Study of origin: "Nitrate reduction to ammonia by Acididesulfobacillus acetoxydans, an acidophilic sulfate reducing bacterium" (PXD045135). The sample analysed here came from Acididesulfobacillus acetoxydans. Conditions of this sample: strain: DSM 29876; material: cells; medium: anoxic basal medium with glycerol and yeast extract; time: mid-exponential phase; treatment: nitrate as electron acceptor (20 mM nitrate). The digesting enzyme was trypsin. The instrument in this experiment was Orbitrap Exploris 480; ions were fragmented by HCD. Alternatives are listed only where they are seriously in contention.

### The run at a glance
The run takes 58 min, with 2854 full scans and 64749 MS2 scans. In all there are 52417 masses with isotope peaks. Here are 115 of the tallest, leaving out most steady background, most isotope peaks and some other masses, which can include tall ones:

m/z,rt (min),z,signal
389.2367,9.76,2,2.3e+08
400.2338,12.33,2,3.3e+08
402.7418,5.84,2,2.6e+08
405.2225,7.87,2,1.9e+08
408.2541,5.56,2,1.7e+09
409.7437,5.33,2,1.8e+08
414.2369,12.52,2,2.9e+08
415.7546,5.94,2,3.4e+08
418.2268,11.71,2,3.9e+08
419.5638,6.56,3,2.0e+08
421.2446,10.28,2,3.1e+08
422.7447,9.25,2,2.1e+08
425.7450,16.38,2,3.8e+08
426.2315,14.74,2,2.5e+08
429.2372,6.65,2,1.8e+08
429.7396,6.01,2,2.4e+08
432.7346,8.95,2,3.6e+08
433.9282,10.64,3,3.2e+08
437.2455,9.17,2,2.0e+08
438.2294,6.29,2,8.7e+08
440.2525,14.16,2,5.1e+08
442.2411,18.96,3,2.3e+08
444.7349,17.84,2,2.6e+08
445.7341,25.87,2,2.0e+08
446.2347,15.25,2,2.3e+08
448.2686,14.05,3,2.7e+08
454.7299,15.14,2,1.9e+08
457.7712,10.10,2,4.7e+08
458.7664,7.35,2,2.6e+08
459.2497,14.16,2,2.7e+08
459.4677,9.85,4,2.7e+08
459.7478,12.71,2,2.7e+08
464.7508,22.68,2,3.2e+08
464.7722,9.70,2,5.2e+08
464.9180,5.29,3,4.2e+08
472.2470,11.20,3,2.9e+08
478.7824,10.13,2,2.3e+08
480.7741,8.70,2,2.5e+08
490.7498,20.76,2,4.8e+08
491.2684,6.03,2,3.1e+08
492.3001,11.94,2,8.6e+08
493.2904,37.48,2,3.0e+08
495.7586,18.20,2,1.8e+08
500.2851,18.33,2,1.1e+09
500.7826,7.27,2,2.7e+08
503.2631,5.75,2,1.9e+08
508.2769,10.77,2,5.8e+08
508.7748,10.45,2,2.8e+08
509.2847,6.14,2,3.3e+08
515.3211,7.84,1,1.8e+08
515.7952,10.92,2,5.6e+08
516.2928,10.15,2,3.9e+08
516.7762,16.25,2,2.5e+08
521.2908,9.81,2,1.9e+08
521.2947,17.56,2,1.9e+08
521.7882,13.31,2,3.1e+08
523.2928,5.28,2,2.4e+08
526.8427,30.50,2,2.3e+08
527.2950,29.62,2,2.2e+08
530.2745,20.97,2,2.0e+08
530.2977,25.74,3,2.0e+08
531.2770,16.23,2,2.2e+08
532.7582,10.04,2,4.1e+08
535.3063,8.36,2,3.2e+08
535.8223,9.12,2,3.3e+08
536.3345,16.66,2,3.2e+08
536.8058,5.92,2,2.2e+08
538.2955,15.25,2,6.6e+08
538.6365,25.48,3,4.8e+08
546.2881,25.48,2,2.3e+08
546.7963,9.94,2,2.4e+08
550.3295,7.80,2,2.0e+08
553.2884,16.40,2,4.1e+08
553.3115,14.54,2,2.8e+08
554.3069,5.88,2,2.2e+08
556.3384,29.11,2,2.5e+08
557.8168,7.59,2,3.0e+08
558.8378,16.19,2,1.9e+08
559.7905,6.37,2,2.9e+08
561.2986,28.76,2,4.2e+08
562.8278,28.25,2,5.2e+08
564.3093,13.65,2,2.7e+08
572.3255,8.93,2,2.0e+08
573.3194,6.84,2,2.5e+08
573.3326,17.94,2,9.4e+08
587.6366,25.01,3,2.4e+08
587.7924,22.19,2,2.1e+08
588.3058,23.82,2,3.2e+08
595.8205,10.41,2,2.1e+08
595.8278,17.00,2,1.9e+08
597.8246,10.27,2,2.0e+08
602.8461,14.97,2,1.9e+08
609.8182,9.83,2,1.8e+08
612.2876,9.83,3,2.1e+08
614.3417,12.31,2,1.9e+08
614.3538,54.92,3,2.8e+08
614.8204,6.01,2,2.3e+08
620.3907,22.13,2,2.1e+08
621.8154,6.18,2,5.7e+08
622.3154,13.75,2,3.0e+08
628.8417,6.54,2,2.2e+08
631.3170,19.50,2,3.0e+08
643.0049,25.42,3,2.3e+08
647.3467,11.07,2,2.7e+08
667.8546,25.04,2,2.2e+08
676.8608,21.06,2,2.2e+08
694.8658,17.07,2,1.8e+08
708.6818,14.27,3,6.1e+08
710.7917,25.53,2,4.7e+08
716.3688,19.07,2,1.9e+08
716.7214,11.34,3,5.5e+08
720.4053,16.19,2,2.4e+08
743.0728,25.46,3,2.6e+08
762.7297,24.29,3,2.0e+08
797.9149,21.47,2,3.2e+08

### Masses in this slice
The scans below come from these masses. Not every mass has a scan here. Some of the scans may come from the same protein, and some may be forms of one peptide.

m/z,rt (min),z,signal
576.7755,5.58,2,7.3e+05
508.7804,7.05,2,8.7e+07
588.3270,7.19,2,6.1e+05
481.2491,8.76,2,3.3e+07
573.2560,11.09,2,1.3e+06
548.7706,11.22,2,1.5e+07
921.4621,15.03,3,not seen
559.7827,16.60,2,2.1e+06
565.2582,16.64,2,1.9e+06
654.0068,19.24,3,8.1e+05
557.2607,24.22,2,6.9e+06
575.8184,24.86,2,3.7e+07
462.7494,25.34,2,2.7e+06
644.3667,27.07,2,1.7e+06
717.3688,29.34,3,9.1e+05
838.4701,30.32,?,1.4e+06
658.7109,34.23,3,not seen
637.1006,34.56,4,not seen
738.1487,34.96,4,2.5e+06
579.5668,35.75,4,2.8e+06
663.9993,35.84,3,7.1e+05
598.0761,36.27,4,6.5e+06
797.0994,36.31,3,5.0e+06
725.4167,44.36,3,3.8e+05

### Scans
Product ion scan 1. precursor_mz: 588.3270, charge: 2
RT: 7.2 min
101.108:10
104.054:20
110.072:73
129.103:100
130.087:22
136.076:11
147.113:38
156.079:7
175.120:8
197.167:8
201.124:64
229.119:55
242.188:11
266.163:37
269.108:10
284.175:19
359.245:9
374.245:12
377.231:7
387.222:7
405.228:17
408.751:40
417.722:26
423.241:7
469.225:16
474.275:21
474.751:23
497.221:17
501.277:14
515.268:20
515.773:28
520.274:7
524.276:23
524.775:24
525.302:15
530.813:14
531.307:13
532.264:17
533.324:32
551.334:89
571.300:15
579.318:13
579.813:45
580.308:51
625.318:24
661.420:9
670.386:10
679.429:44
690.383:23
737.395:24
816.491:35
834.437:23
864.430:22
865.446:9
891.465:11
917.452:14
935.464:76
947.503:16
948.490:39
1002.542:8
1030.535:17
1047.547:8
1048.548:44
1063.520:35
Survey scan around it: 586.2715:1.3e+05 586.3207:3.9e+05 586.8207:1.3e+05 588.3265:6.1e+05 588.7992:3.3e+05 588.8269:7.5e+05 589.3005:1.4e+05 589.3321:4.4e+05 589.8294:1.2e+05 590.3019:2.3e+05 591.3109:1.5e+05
Annotation:
ion	m/z
y1	147.11
y2	284.18
y5	551.33
y6	679.43
y7	816.49
y7^2+	408.75
y8^2+	474.28
y9^2+	530.81
b2	229.12
b4	497.22
b5	625.32
b9^2+	515.27
y1-18	129.10
y1-17	130.09
y2-18	266.16
a2	201.12
a4	469.23
parent-18^2+	579.32
parent-17^2+	579.81
int MH	269.11
int PGLH	405.23
immonium K	101.11
immonium M	104.05
immonium H	110.07
ID: DLMHKPGLHK [99%]
Protein: Permease family (DEACI_1607, A0A8S0WN22)

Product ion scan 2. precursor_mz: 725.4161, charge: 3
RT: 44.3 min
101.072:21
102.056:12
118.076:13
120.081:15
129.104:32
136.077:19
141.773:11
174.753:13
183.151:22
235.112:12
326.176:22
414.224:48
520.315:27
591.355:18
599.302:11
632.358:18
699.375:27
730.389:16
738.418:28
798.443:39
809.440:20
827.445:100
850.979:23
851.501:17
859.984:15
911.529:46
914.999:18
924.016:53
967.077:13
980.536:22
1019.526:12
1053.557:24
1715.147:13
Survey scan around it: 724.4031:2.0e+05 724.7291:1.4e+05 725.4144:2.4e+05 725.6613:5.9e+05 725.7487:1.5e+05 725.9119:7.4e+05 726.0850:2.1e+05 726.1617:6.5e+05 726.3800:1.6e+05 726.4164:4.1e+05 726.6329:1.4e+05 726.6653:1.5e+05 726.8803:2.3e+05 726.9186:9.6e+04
Annotation:
ion	m/z
y4	520.32
y5	591.36
y6	738.42
y7	851.50
y9	1053.56
y11^2+	632.36
b7	699.38
b8	798.44
b9	911.53
y1-18	129.10
b18-18^2+	924.02
int PID	326.18
immonium F	120.08
immonium Y	136.08
ID: KADDVIGVIPIDSIFAPIYK [90%]
Protein: DNA-directed RNA polymerase subunit alpha (rpoA, A0A8S0W1Z5)

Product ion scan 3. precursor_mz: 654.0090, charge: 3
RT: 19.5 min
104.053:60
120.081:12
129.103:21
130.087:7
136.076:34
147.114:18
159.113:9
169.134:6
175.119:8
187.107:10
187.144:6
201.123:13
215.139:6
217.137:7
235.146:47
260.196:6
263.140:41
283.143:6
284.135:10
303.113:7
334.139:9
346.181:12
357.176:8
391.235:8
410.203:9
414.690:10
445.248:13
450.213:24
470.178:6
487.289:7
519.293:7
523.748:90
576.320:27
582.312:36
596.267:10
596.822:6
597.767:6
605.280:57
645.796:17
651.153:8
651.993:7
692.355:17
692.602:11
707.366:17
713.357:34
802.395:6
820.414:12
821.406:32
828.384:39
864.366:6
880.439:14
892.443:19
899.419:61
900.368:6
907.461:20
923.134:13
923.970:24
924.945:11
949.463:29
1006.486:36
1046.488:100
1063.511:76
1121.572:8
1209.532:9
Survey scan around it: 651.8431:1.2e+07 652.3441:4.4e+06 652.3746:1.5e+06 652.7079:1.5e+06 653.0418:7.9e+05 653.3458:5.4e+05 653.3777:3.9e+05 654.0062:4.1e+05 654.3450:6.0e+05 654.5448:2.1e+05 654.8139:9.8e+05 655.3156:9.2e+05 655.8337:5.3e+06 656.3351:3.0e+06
Annotation:
ion	m/z
y1	147.11
y4	487.29
y13^2+	802.40
y15^2+	880.44
y16^2+	923.97
b2	201.12
b16^2+	907.46
y1-18	129.10
y1-17	130.09
y3-17^2+	187.11
y4-18^2+	235.15
immonium M	104.05
ID: ISGVEIMVEKEEEPKDK [90%]
Protein: DNA-directed RNA polymerase subunit alpha (rpoA, A0A8S0W1Z5)
Further peaks fit a co-eluting peptide: GGMGGGANMGQMLK/2 at m/z 654.80, with y2 260.20, b4 303.11, y5 576.32, y6 707.37, y7 821.41, y8 892.44, y9 949.46, y10 1006.49, y11 1063.51

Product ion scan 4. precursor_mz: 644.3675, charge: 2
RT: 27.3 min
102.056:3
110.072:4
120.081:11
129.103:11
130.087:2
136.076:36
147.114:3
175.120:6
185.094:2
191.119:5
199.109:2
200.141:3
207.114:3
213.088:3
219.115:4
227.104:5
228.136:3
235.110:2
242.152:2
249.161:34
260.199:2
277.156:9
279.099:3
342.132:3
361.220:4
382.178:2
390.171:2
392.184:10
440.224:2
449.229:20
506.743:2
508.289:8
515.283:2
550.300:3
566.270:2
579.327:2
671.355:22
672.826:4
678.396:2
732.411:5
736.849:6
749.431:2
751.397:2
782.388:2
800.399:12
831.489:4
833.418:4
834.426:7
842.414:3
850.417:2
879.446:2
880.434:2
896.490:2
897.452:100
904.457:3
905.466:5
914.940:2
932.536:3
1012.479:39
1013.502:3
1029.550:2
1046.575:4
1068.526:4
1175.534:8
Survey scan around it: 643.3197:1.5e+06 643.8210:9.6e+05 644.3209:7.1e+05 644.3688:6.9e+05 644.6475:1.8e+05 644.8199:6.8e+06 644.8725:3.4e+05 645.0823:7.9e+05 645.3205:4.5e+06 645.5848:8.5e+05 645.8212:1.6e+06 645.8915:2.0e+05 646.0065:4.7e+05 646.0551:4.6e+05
Annotation:
ion	m/z
y1	147.11
y2	260.20
y6	732.41
y7	831.49
y8	932.54
y9	1046.58
b3	242.15
y1-18	129.10
y1-17	130.09
y9-17	1029.55
y9-17^2+	515.28
immonium E	102.06
ID: AGINTVEELTLK [90%]
Protein: DNA-directed RNA polymerase subunit alpha (rpoA, A0A8S0W1Z5)
Further peaks fit a co-eluting peptide: LYDPEYFSVR/2 at m/z 644.82, with y1 175.12, b2 277.16, y3 361.22, b3 392.18, y4 508.29, y5 671.36, y6 800.40, y7 897.45, y8 1012.48

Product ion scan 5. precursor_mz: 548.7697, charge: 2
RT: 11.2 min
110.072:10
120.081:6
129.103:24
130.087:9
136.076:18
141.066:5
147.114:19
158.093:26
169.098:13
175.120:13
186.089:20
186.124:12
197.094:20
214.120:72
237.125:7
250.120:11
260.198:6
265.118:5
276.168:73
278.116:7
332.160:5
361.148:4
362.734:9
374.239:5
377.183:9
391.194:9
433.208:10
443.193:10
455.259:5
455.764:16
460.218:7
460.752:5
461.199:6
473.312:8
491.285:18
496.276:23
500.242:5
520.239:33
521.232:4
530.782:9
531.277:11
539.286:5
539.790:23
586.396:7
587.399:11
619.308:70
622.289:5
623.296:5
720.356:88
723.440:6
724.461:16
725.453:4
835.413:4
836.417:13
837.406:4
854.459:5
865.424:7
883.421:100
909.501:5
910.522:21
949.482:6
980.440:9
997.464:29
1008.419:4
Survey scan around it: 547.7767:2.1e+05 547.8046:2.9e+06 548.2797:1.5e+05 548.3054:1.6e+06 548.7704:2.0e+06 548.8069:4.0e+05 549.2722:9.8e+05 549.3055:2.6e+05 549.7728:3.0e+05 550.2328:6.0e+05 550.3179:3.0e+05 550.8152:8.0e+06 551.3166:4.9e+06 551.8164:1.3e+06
Annotation:
ion	m/z
y1	175.12
y2	276.17
y3	391.19
y4	520.24
y5	619.31
y6	720.36
y7	883.42
y8	997.46
b2	214.12
b3	377.18
y1-17	158.09
y7-18^2+	433.21
y8-17	980.44
b2-17	197.09
b4-18	460.22
a2	186.12
int YT-28	237.13
int NY-28	250.12
int YT	265.12
int NY	278.12
immonium Y	136.08
ID: VNYTVEDTR [99%]
Protein: DNA-directed RNA polymerase subunit alpha (rpoA, A0A8S0W1Z5)
Further peaks fit a co-eluting peptide: NAGEHLVNLK/2 at m/z 547.80, with y1 147.11, b2 186.09, y2 260.20, y3 374.24, y4 473.31, y5 586.40, b8 835.41

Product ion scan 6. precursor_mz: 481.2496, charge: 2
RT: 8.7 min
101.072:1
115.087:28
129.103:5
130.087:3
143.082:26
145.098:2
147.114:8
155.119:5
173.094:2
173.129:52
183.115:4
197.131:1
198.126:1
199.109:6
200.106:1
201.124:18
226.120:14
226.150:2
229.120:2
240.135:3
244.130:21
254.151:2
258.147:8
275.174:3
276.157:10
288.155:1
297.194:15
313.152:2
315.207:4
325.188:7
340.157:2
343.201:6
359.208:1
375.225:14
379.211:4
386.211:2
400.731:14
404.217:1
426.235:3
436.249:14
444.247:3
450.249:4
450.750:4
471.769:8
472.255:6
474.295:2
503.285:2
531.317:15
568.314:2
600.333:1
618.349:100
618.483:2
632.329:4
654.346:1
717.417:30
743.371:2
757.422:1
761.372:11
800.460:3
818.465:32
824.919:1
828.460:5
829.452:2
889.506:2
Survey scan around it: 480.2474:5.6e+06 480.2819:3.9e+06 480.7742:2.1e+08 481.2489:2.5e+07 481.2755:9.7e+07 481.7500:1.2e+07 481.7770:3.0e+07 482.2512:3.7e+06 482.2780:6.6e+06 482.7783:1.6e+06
Annotation:
ion	m/z
y1	147.11
y2	275.17
y3	404.22
y4	503.29
y5	632.33
y6	761.37
b2	201.12
y1-18	129.10
y1-17	130.09
y2-17	258.15
b2-18	183.12
a2	173.13
immonium Q	101.07
ID: SLEEVEQK [99%]
Protein: DNA-directed RNA polymerase subunit alpha (rpoA, A0A8S0W1Z5)
Further peaks fit a co-eluting peptide: AATVSGVVEK/2 at m/z 480.77, with b2 143.08, b3 244.13, y2 276.16, b4 343.20, y3 375.23, y4 474.30, y5 531.32, y6 618.35, y7 717.42, y8 818.47, y9 889.51

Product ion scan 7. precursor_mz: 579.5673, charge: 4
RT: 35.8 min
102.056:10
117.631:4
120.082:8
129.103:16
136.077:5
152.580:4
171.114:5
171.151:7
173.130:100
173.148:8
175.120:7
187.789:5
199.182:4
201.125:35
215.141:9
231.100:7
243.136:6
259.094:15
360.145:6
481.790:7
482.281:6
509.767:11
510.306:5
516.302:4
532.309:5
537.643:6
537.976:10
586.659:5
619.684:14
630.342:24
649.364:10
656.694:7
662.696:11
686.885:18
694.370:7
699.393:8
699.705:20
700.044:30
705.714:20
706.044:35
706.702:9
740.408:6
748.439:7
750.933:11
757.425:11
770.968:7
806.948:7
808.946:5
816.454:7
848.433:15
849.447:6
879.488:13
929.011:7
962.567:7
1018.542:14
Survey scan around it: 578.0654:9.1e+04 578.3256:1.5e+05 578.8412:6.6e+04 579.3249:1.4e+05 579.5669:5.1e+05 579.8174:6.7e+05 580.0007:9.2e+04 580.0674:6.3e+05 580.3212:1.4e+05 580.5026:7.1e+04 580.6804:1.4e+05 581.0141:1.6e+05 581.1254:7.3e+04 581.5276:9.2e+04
Annotation:
ion	m/z
y3	360.15
y7	848.43
y9	1018.54
y9^2+	509.77
y12^2+	630.34
y13^2+	686.89
y14^2+	750.93
y16^2+	879.49
y16^3+	586.66
y17^2+	929.01
y17^3+	619.68
y18^3+	662.70
y19^3+	705.71
b2	201.13
b12^2+	649.36
a2	173.13
int LG	171.11
int LE-28	215.14
int EE-28	231.10
int LE	243.14
int EE	259.09
immonium E	102.06
immonium F	120.08
y19^3+ isotope	706.04
ID: SLEEVEQKLGALGLGFRKPED [99%]
Protein: DNA-directed RNA polymerase subunit alpha (rpoA, A0A8S0W1Z5)

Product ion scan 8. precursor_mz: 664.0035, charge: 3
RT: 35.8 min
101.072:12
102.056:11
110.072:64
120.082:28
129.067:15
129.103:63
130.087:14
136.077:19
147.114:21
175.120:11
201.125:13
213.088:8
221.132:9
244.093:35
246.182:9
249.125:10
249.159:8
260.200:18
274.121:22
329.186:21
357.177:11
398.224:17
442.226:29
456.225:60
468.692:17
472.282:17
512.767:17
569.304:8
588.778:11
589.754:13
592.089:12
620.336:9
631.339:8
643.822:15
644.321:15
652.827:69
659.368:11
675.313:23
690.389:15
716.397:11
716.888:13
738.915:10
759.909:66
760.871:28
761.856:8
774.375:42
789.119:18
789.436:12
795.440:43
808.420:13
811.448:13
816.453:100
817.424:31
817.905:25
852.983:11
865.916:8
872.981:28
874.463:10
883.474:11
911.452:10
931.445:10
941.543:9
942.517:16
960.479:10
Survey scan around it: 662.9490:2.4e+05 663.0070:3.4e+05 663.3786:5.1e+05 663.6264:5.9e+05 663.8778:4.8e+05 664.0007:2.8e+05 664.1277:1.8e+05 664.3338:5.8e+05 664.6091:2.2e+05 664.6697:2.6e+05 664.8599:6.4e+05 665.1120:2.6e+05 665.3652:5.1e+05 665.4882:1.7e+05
Annotation:
ion	m/z
y1	147.11
y2	260.20
y4	472.28
y8	941.54
y11^2+	652.83
y13^2+	760.87
y14^2+	817.42
y16^2+	931.45
b2	129.07
b3	244.09
b4	357.18
y1-18	129.10
y1-17	130.09
y5-17	569.30
y11-18^2+	643.82
y11-17^2+	644.32
y14-18^2+	808.42
a2	101.07
a4	329.19
immonium E	102.06
ID: AGDIITDPDIEILNPDLK plus a potassium ion in place of a proton (+37.956 Da), site not determined [90%]
Protein: DNA-directed RNA polymerase subunit alpha (rpoA, A0A8S0W1Z5)

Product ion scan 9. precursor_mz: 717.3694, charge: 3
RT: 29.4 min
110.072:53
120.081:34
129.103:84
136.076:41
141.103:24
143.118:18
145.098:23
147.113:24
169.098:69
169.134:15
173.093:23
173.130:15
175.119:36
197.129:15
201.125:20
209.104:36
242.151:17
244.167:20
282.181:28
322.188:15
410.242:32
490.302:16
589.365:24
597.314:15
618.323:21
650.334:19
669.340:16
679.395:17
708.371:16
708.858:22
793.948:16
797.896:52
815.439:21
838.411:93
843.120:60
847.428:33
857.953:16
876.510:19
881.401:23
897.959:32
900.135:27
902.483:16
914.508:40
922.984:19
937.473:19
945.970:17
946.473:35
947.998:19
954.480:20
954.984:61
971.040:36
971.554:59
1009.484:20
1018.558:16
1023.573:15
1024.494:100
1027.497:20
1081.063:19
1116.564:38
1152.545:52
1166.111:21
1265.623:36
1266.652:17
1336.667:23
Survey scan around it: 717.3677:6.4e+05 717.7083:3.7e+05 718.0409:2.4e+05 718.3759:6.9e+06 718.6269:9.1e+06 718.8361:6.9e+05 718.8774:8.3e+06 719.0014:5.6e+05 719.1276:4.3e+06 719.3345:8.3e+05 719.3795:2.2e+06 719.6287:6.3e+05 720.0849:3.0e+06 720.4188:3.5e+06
Annotation:
ion	m/z
y1	147.11
y7	881.40
y8	1009.48
y13^2+	797.90
y14^2+	847.43
y15^2+	897.96
y16^2+	954.98
b3	242.15
b17^2+	945.97
y1-18	129.10
y14-64^2+	815.44
y14-18^2+	838.41
y16-64^2+	922.98
y16-17^2+	946.47
ID: AGINTVEELTLKTEEDM[Oxidation]IK [90%]
Protein: DNA-directed RNA polymerase subunit alpha (rpoA, A0A8S0W1Z5)

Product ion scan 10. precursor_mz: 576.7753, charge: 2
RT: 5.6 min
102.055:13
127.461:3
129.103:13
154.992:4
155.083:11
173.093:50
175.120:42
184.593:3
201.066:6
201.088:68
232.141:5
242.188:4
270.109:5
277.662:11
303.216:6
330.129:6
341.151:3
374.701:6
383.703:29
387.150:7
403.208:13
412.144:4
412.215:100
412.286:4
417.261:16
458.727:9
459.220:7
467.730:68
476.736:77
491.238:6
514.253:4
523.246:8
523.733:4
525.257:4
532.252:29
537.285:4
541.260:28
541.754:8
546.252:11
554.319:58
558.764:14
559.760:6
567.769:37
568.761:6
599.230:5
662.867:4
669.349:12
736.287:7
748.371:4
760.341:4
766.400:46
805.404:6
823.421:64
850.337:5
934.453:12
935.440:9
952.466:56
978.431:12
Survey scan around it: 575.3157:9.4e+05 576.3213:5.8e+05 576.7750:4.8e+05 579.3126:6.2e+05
Annotation: no ion series assigned
ID: no reliable match

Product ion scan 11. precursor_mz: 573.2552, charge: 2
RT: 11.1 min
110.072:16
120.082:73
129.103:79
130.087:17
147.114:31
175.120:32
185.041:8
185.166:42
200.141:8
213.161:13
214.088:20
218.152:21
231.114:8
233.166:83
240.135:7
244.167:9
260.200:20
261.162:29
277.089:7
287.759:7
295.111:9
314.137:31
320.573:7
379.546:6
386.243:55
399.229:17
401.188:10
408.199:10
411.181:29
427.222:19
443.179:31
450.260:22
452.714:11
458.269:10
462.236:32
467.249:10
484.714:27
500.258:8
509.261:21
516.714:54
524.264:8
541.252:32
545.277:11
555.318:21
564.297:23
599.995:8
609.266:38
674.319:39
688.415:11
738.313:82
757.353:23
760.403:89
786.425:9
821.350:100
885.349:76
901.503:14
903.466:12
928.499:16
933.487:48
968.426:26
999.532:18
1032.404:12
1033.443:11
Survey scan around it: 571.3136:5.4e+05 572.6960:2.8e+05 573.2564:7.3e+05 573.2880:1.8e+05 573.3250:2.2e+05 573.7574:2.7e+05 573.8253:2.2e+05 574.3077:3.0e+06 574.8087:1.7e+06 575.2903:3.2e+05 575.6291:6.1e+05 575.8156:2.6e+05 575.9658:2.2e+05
Annotation:
ion	m/z
y1	175.12
y4	462.24
y5	609.27
y6	738.31
y7	885.35
y7^2+	443.18
y8	1032.40
y8^2+	516.71
b2	261.16
b3	408.20
y6-64	674.32
y7-64	821.35
y7-64^2+	411.18
y8-64	968.43
y8-64^2+	484.71
a2	233.17
parent-64^2+	541.25
immonium F	120.08
ID: LFM[Oxidation]EM[Oxidation]SAER [99%]
Protein: DNA-directed RNA polymerase subunit alpha (rpoA, A0A8S0W1Z5)
Further peaks fit a co-eluting peptide: VIFERDPAAK/2 at m/z 573.32, with y1 147.11, b2 213.16, y2 218.15, y4 386.24, b6 760.40, b8 928.50, y8 933.49, b9 999.53

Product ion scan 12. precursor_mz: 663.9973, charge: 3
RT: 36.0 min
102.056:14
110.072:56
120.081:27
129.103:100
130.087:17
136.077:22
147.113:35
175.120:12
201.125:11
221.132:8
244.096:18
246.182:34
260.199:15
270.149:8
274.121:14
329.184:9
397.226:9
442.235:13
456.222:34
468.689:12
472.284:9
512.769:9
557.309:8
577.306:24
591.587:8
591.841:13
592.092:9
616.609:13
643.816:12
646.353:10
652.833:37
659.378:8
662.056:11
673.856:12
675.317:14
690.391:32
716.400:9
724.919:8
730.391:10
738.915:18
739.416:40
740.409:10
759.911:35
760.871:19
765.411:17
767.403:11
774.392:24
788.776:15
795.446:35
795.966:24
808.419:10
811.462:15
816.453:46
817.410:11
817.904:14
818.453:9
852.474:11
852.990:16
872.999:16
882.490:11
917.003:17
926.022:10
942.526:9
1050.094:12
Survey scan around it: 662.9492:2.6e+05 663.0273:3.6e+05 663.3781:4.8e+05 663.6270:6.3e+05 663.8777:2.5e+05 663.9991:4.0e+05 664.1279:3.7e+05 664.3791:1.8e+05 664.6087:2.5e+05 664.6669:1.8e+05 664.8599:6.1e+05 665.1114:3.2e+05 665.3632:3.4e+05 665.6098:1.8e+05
Annotation:
ion	m/z
y1	147.11
y2	260.20
y4	472.28
y11^2+	652.83
y13^2+	760.87
y14^2+	817.41
b3	244.10
y1-18	129.10
y1-17	130.09
y11-18^2+	643.82
y14-18^2+	808.42
immonium E	102.06
ID: AGDIITDPDIEILNPDLK and a calcium ion in place of two protons (+37.947 Da), position not fixed by the fragments [40%]
Protein: DNA-directed RNA polymerase subunit alpha (rpoA, A0A8S0W1Z5), if the peptide is right

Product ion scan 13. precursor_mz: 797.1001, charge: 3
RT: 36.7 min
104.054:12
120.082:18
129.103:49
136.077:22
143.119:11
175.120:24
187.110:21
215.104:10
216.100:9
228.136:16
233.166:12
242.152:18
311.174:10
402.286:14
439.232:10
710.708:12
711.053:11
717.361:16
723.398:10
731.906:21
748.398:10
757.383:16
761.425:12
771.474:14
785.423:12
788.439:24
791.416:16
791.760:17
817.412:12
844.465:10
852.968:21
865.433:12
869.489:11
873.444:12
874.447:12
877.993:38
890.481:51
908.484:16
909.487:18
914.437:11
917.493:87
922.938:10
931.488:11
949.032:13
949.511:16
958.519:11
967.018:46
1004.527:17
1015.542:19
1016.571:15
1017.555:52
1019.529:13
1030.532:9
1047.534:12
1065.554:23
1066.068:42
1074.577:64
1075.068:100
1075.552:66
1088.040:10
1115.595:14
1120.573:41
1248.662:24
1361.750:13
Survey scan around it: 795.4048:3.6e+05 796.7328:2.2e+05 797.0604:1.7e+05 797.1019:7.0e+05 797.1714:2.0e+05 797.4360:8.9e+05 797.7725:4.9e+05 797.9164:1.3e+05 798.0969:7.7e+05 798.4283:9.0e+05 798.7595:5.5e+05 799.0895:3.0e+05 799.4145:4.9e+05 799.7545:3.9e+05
Compared with scan 4, the neutral mass is about 1101.56 Da heavier. The peaks in common include that scan's b3. Shifted by that mass: scan 4's y1 to 1248.66 (y10 here), y2 to 1361.75 (y11 here).
Annotation:
ion	m/z
y1	175.12
y3	402.29
y6	761.43
y7	890.48
y8	1019.53
y9	1120.57
y10	1248.66
y11	1361.75
y12^2+	731.91
y13^2+	788.44
y14^2+	852.97
y15^2+	917.49
y16^2+	967.02
y17^2+	1017.56
y18^2+	1074.58
b3	242.15
y7-17	873.44
y12-17^2+	723.40
y14-17^2+	844.47
y15-18^2+	908.48
y16-17^2+	958.52
y18-18^2+	1065.55
y18-17^2+	1066.07
b5-18	439.23
b9-18	909.49
parent-17^3+	791.42
int NT	216.10
int IN	228.14
immonium M	104.05
y7-17 isotope	874.45
ID: AGINTVEELTLKTEEDMIKVR [99%]
Protein: DNA-directed RNA polymerase subunit alpha (rpoA, A0A8S0W1Z5)

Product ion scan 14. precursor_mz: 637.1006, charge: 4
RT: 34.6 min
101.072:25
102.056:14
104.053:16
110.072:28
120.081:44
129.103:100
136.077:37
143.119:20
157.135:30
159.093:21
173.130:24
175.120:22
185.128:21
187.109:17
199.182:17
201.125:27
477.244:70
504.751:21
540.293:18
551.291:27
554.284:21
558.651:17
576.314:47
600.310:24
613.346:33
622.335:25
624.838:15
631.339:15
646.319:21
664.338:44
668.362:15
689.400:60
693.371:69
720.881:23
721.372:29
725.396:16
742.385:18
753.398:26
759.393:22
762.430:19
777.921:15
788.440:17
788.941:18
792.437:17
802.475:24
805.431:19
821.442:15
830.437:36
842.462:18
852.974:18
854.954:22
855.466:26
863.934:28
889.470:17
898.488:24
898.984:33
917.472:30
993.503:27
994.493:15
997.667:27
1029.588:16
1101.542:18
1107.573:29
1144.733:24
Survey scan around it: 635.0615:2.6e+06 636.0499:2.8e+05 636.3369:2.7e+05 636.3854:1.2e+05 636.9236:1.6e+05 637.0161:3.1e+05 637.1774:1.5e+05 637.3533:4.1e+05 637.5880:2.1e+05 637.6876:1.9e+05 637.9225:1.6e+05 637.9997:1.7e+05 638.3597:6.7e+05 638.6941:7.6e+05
Relative to scan 13, this peptide measures about 156.09 Da heavier. Recurring here: that scan's y1, y13^2+, y14^2+ and y15^2+.
Annotation:
ion	m/z
y1	175.12
y10^2+	624.84
y13^2+	788.44
y14^2+	852.97
y15^2+	917.47
b6	613.35
b9-17^2+	477.24
immonium E	102.06
immonium M	104.05
y13^2+ isotope	788.94
ID: RAGINTVEELTLKTEEDMIKVR [90%]
Protein: DNA-directed RNA polymerase subunit alpha (rpoA, A0A8S0W1Z5)

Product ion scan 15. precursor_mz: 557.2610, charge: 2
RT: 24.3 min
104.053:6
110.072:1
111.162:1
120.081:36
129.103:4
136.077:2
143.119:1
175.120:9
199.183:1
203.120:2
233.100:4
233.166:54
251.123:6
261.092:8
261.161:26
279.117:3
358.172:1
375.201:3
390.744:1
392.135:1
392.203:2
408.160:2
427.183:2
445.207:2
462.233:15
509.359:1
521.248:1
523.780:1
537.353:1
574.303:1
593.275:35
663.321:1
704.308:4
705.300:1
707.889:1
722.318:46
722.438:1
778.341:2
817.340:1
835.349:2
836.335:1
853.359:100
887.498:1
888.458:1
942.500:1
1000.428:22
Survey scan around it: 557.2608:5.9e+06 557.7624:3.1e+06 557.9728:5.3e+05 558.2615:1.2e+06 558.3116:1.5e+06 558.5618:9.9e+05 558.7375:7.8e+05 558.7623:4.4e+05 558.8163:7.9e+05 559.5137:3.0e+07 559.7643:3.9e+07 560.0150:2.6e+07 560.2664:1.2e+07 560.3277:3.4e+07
Relative to scan 11, this peptide measures about 31.99 Da lighter. The peaks in common include that scan's b2, y1 and y4. Shifted by that mass, divided by the ion's charge: that scan's y7 to 853.36, y7^2+ to 427.18, y8 to 1000.43.
Annotation:
ion	m/z
y1	175.12
y3	375.20
y4	462.23
y5	593.28
y6	722.32
y7	853.36
y7^2+	427.18
y8	1000.43
b2	261.16
b3	392.20
b4	521.25
y3-17	358.17
y4-17	445.21
y6-18	704.31
y7-18	835.35
y7-17	836.34
a2	233.17
int FM-28	251.12
int ME	261.09
int FM	279.12
int MEM	392.14
int FME	408.16
immonium M	104.05
immonium F	120.08
ID: LFMEMSAER [99%]
Protein: DNA-directed RNA polymerase subunit alpha (rpoA, A0A8S0W1Z5)

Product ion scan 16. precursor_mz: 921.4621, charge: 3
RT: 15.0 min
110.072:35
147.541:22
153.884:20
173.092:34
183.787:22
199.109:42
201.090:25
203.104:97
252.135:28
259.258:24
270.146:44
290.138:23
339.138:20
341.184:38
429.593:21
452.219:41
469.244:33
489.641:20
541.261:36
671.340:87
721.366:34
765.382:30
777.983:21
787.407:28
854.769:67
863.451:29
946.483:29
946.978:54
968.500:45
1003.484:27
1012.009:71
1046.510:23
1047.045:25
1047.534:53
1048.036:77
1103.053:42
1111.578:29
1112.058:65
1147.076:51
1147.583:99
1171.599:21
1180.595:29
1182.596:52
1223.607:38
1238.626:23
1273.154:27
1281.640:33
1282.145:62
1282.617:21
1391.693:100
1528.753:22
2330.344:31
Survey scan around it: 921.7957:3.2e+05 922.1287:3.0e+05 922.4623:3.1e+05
Annotation:
ion	m/z
y2	203.10
y3	290.14
y7	671.34
y12	1223.61
y14	1391.69
y15	1528.75
y19^2+	968.50
y20^2+	1012.01
y21^2+	1047.53
y22^2+	1111.58
y23^2+	1147.08
y24^2+	1182.60
y26^2+	1281.64
y26^3+	854.77
b2	201.09
b6	541.26
b21^2+	1046.51
b24^2+	1180.60
y20-17^2+	1003.48
y22-17^2+	1103.05
y26-17^2+	1273.15
b5-18	452.22
a2	173.09
a3	270.15
int PT	199.11
int PTAA	341.18
int PTAAQ	469.24
immonium H	110.07
y21^2+ isotope	1048.04
y23^2+ isotope	1147.58
y26^2+ isotope	1282.15
ID: AEPTAAQASPNPVHPAPSRPDPGNISPS [99%]
Protein: Uncharacterized protein (DEACI_1037, A0A8S0WM87)

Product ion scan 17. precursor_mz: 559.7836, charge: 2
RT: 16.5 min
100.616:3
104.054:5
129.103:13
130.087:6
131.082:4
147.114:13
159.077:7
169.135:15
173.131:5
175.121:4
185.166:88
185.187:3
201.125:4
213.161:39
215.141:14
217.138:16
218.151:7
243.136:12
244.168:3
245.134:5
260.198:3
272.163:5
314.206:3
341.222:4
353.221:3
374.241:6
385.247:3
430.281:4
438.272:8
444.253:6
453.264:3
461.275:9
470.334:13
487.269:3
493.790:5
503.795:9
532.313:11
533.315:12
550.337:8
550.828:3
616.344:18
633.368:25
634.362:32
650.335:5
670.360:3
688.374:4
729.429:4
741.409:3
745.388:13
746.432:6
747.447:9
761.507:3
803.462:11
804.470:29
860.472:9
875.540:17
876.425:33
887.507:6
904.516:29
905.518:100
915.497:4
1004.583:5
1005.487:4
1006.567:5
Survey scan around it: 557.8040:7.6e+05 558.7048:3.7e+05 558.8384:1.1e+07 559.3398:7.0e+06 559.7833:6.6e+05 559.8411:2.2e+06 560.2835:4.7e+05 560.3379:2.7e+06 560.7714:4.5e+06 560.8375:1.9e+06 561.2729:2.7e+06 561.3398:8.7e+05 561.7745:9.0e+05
Annotation:
ion	m/z
y1	175.12
y4	430.28
y6	616.34
y7	745.39
y8	876.43
y9	1005.49
b2	243.14
a2	215.14
immonium M	104.05
ID: LEMEGEGVVR [90%]
Protein: DNA-directed RNA polymerase subunit alpha (rpoA, A0A8S0W1Z5)
Further peaks fit a co-eluting peptide: LVTGLTASGVAK/2 at m/z 558.84, with y1 147.11, b2 213.16, y2 218.15, y4 374.24, y5 461.28, y6 532.31, y9 803.46, y10 904.52

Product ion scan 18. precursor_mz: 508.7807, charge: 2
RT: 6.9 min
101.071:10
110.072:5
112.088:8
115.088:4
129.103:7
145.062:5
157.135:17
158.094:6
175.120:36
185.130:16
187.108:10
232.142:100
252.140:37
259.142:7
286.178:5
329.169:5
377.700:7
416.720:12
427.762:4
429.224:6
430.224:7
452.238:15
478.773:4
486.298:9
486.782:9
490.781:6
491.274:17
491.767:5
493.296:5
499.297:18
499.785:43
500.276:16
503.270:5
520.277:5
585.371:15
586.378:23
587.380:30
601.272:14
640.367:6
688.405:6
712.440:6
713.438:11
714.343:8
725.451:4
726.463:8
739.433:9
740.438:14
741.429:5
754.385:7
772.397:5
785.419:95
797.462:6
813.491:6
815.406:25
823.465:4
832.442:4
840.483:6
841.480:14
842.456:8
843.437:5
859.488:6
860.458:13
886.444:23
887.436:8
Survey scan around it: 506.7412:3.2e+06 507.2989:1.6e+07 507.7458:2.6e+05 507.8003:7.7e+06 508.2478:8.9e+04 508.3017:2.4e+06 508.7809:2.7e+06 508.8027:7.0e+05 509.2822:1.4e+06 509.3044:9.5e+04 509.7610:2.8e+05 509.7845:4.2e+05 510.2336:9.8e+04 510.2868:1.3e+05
Annotation:
ion	m/z
y1	175.12
y2	232.14
y4	503.27
y4^2+	252.14
y7^2+	416.72
y8^2+	452.24
b2	185.13
b3	286.18
b7	785.42
y1-17	158.09
y5-17	601.27
y7-17	815.41
y8-17	886.44
a2	157.14
immonium R-17	112.09
ID: IATLDRDGR [99%]
Protein: DNA-directed RNA polymerase subunit alpha (rpoA, A0A8S0W1Z5)

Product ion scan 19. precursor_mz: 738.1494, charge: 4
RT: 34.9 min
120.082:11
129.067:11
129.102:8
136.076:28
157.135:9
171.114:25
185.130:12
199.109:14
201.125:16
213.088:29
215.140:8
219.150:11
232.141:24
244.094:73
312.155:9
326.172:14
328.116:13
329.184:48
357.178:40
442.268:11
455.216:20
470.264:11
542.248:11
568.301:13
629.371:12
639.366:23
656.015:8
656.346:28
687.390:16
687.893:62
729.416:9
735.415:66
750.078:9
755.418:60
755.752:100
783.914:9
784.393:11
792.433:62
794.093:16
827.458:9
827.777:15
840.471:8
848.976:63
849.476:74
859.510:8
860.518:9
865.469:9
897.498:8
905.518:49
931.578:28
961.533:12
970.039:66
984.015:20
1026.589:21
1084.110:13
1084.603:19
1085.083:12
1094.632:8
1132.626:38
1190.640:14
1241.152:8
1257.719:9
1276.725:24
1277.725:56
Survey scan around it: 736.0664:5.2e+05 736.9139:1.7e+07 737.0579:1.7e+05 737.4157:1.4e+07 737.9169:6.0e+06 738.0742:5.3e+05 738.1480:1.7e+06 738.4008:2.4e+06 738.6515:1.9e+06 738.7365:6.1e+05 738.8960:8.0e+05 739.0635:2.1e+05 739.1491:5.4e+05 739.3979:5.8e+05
Compared with scan 8, this peptide measures about 959.58 Da heavier. Shared peaks include that scan's b2, b3 and b4. Moved by the same mass, divided by the ion's charge: scan 8's y11^2+ to 1132.63 (y20^2+ here).
Annotation:
ion	m/z
y2	232.14
y11^2+	629.37
y13^2+	735.42
y14^2+	792.43
y15^2+	848.98
y16^2+	905.52
y17^2+	970.04
y18^2+	1026.59
y20^2+	1132.63
y20^3+	755.42
b2	129.07
b3	244.09
b4	357.18
b5	470.26
y14-17^2+	783.91
y17-17^2+	961.53
a4	329.18
a5	442.27
int IA-28	157.14
int IA	185.13
int DP	213.09
int IT	215.14
int PDI	326.17
int DPD	328.12
int PDIE	455.22
int PDIEI	568.30
y20^3+ isotope	755.75
y15^2+ isotope	849.48
ID: AGDIITDPDIEILNPDLKIATLDRDGR [99%]
Protein: DNA-directed RNA polymerase subunit alpha (rpoA, A0A8S0W1Z5)

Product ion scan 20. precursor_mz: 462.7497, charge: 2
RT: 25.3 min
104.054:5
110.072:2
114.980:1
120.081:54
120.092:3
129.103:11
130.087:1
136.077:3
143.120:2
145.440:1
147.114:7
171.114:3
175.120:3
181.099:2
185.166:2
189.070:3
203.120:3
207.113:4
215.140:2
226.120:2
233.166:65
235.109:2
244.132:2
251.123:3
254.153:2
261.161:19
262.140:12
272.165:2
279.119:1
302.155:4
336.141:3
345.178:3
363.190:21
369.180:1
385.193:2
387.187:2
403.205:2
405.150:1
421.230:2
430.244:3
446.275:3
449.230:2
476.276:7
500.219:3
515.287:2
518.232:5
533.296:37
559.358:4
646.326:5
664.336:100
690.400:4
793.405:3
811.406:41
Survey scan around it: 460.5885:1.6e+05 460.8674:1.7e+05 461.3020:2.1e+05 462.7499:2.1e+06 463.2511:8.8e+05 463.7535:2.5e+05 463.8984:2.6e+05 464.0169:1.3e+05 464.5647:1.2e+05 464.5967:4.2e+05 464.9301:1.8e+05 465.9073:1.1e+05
Annotation:
ion	m/z
y1	147.11
y2	262.14
y3	363.19
y4	476.28
y5	533.30
y6	664.34
y7	811.41
b2	261.16
y1-18	129.10
y1-17	130.09
y2-18	244.13
y3-18	345.18
y5-18	515.29
y6-18	646.33
a2	233.17
int GL-28	143.12
int GL	171.11
int MG	189.07
int LT	215.14
int FM-28	251.12
int FM	279.12
int MGL	302.16
int FMG	336.14
int GLTD	387.19
int MGLT	403.21
immonium M	104.05
immonium F	120.08
ID: LFMGLTDK [99%]
Protein: DNA-directed RNA polymerase subunit alpha (rpoA, A0A8S0W1Z5)

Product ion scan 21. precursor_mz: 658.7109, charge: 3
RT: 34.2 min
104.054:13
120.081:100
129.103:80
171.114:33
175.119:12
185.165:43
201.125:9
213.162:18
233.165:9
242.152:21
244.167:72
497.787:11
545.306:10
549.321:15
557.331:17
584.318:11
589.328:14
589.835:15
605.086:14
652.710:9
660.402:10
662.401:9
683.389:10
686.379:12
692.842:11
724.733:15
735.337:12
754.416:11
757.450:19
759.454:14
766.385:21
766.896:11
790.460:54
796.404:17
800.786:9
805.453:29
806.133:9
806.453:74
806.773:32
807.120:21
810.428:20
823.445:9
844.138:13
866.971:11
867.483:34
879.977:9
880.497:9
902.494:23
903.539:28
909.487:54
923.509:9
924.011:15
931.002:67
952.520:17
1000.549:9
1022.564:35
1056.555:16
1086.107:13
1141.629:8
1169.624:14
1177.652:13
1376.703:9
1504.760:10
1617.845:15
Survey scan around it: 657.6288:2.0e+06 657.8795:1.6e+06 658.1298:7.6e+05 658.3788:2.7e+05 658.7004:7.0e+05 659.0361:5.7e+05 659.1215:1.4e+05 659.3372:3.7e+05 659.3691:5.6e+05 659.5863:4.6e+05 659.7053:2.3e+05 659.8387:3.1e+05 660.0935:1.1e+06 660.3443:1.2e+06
Annotation:
ion	m/z
y1	175.12
y5	549.32
y6	662.40
y8	790.46
y9	903.54
y15^2+	823.45
y16^2+	879.98
y17^2+	923.51
b6	686.38
b10-17^2+	584.32
parent-18^3+	652.71
immonium F	120.08
y17^2+ isotope	924.01
ID: KSLEEVEQKLGALGLGFR [99%]
Protein: DNA-directed RNA polymerase subunit alpha (rpoA, A0A8S0W1Z5)

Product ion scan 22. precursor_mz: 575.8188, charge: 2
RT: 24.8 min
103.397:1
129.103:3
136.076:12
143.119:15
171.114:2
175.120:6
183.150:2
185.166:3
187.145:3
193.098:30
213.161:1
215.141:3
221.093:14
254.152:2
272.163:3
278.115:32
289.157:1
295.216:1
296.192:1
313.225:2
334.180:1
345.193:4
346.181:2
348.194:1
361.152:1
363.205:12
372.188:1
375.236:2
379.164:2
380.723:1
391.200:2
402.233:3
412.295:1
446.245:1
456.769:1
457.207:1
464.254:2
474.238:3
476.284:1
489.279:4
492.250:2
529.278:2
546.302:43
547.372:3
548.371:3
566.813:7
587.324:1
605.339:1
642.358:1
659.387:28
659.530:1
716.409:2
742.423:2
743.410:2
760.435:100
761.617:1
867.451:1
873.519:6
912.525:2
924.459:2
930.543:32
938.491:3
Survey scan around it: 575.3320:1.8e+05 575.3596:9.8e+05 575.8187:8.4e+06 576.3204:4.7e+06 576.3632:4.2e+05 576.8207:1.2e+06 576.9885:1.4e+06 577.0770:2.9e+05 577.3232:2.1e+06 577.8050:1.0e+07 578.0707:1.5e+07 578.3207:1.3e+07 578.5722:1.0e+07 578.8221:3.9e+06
Annotation:
ion	m/z
y1	175.12
y3	375.24
y4	489.28
y5	546.30
y6	659.39
y7	760.44
y7^2+	380.72
y8	873.52
y9	930.54
b2	221.09
b3	278.12
b4	391.20
b5	492.25
b6	605.34
y5-17	529.28
y6-17	642.36
y7-18	742.42
y7-17	743.41
y9-18	912.53
y9-18^2+	456.77
b5-18	474.24
b6-18	587.32
a2	193.10
a4	363.21
a5	464.25
parent-18^2+	566.81
int GI-28	143.12
int GI	171.11
int IT-28	187.15
int IT	215.14
int GIT-18	254.15
int GIT	272.16
int YGI	334.18
int LGNS	372.19
immonium Y	136.08
ID: GYGITLGNSLR [99%]
Protein: DNA-directed RNA polymerase subunit alpha (rpoA, A0A8S0W1Z5)

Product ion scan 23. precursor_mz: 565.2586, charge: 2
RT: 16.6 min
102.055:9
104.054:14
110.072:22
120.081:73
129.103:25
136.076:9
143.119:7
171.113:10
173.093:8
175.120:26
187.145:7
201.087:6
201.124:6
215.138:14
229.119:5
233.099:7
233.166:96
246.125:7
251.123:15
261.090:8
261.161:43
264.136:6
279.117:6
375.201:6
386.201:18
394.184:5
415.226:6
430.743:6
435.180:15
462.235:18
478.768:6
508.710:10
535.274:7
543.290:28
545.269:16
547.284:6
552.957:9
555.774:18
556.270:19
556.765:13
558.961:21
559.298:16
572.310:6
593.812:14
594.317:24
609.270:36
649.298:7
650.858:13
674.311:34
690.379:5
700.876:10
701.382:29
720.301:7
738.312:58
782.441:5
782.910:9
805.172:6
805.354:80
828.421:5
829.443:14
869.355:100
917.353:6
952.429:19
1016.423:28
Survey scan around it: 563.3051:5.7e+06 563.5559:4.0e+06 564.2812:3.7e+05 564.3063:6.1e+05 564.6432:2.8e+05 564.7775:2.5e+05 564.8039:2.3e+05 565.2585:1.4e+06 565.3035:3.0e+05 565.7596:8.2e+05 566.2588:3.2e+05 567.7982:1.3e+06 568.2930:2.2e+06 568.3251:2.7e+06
Relative to scan 11, the neutral mass is about 15.99 Da lighter. Shared peaks include that scan's b2, y1, y4, y5 and y6. Shifted by that mass, divided by the ion's charge: scan 11's y7 to 869.36, y7^2+ to 435.18, y8 to 1016.42, y8^2+ to 508.71.
Annotation:
ion	m/z
y1	175.12
y3	375.20
y4	462.24
y5	609.27
y6	738.31
y7	869.36
y7^2+	435.18
y8	1016.42
y8^2+	508.71
b2	261.16
y5-64	545.27
y6-64	674.31
y6-18	720.30
y7-64	805.35
y8-64	952.43
a2	233.17
int AE-28	173.09
int AE	201.09
int ME-28	233.10
int FM-28	251.12
int ME	261.09
int FM	279.12
immonium E	102.06
immonium M	104.05
immonium F	120.08
ID: LFMEM[Oxidation]SAER [99%]
Protein: DNA-directed RNA polymerase subunit alpha (rpoA, A0A8S0W1Z5)

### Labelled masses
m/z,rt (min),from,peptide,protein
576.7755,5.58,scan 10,not assigned,-
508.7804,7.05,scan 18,IATLDRDGR,rpoA
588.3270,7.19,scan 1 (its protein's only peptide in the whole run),DLMHKPGLHK,Permease family (A0A8S0WN22) (rests on one peptide)
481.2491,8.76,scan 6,SLEEVEQK,rpoA
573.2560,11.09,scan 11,LFM[Oxidation]EM[Oxidation]SAER,rpoA
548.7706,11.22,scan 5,VNYTVEDTR,rpoA
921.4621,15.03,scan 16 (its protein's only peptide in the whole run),AEPTAAQASPNPVHPAPSRPDPGNISPS,Uncharacterized protein (A0A8S0WM87) (rests on one peptide)
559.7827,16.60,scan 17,LEMEGEGVVR,rpoA
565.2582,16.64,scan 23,LFMEM[Oxidation]SAER,rpoA
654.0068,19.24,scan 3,ISGVEIMVEKEEEPKDK,rpoA
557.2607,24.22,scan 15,LFMEMSAER,rpoA
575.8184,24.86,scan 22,GYGITLGNSLR,rpoA
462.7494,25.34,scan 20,LFMGLTDK,rpoA
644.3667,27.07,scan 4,AGINTVEELTLK,rpoA
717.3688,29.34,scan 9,AGINTVEELTLKTEEDM[Oxidation]IK,rpoA
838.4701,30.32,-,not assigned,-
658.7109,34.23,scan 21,KSLEEVEQKLGALGLGFR,rpoA
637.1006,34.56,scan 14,RAGINTVEELTLKTEEDMIKVR,rpoA
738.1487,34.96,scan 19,AGDIITDPDIEILNPDLKIATLDRDGR,rpoA
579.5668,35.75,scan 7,SLEEVEQKLGALGLGFRKPED,rpoA
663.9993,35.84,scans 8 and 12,AGDIITDPDIEILNPDLK + a potassium ion in place of a proton (+37.956 Da) (site open),rpoA
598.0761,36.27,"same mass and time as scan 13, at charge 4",AGINTVEELTLKTEEDMIKVR,rpoA
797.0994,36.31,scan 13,AGINTVEELTLKTEEDMIKVR,rpoA
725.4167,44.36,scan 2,KADDVIGVIPIDSIFAPIYK,rpoA

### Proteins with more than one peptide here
- Scans 2, 3, 4, 5, 6, 7, 8, 9, 11, 13, 14, 15, 17, 18, 19, 20, 21, 22 and 23: 17 peptides of DNA-directed RNA polymerase subunit alpha (rpoA, A0A8S0W1Z5). These scans cover residues 31-41, 99-144, 156-184, 223-247, 268-289 and 294-315 of its 315 residues. Scan 12 may belong here too.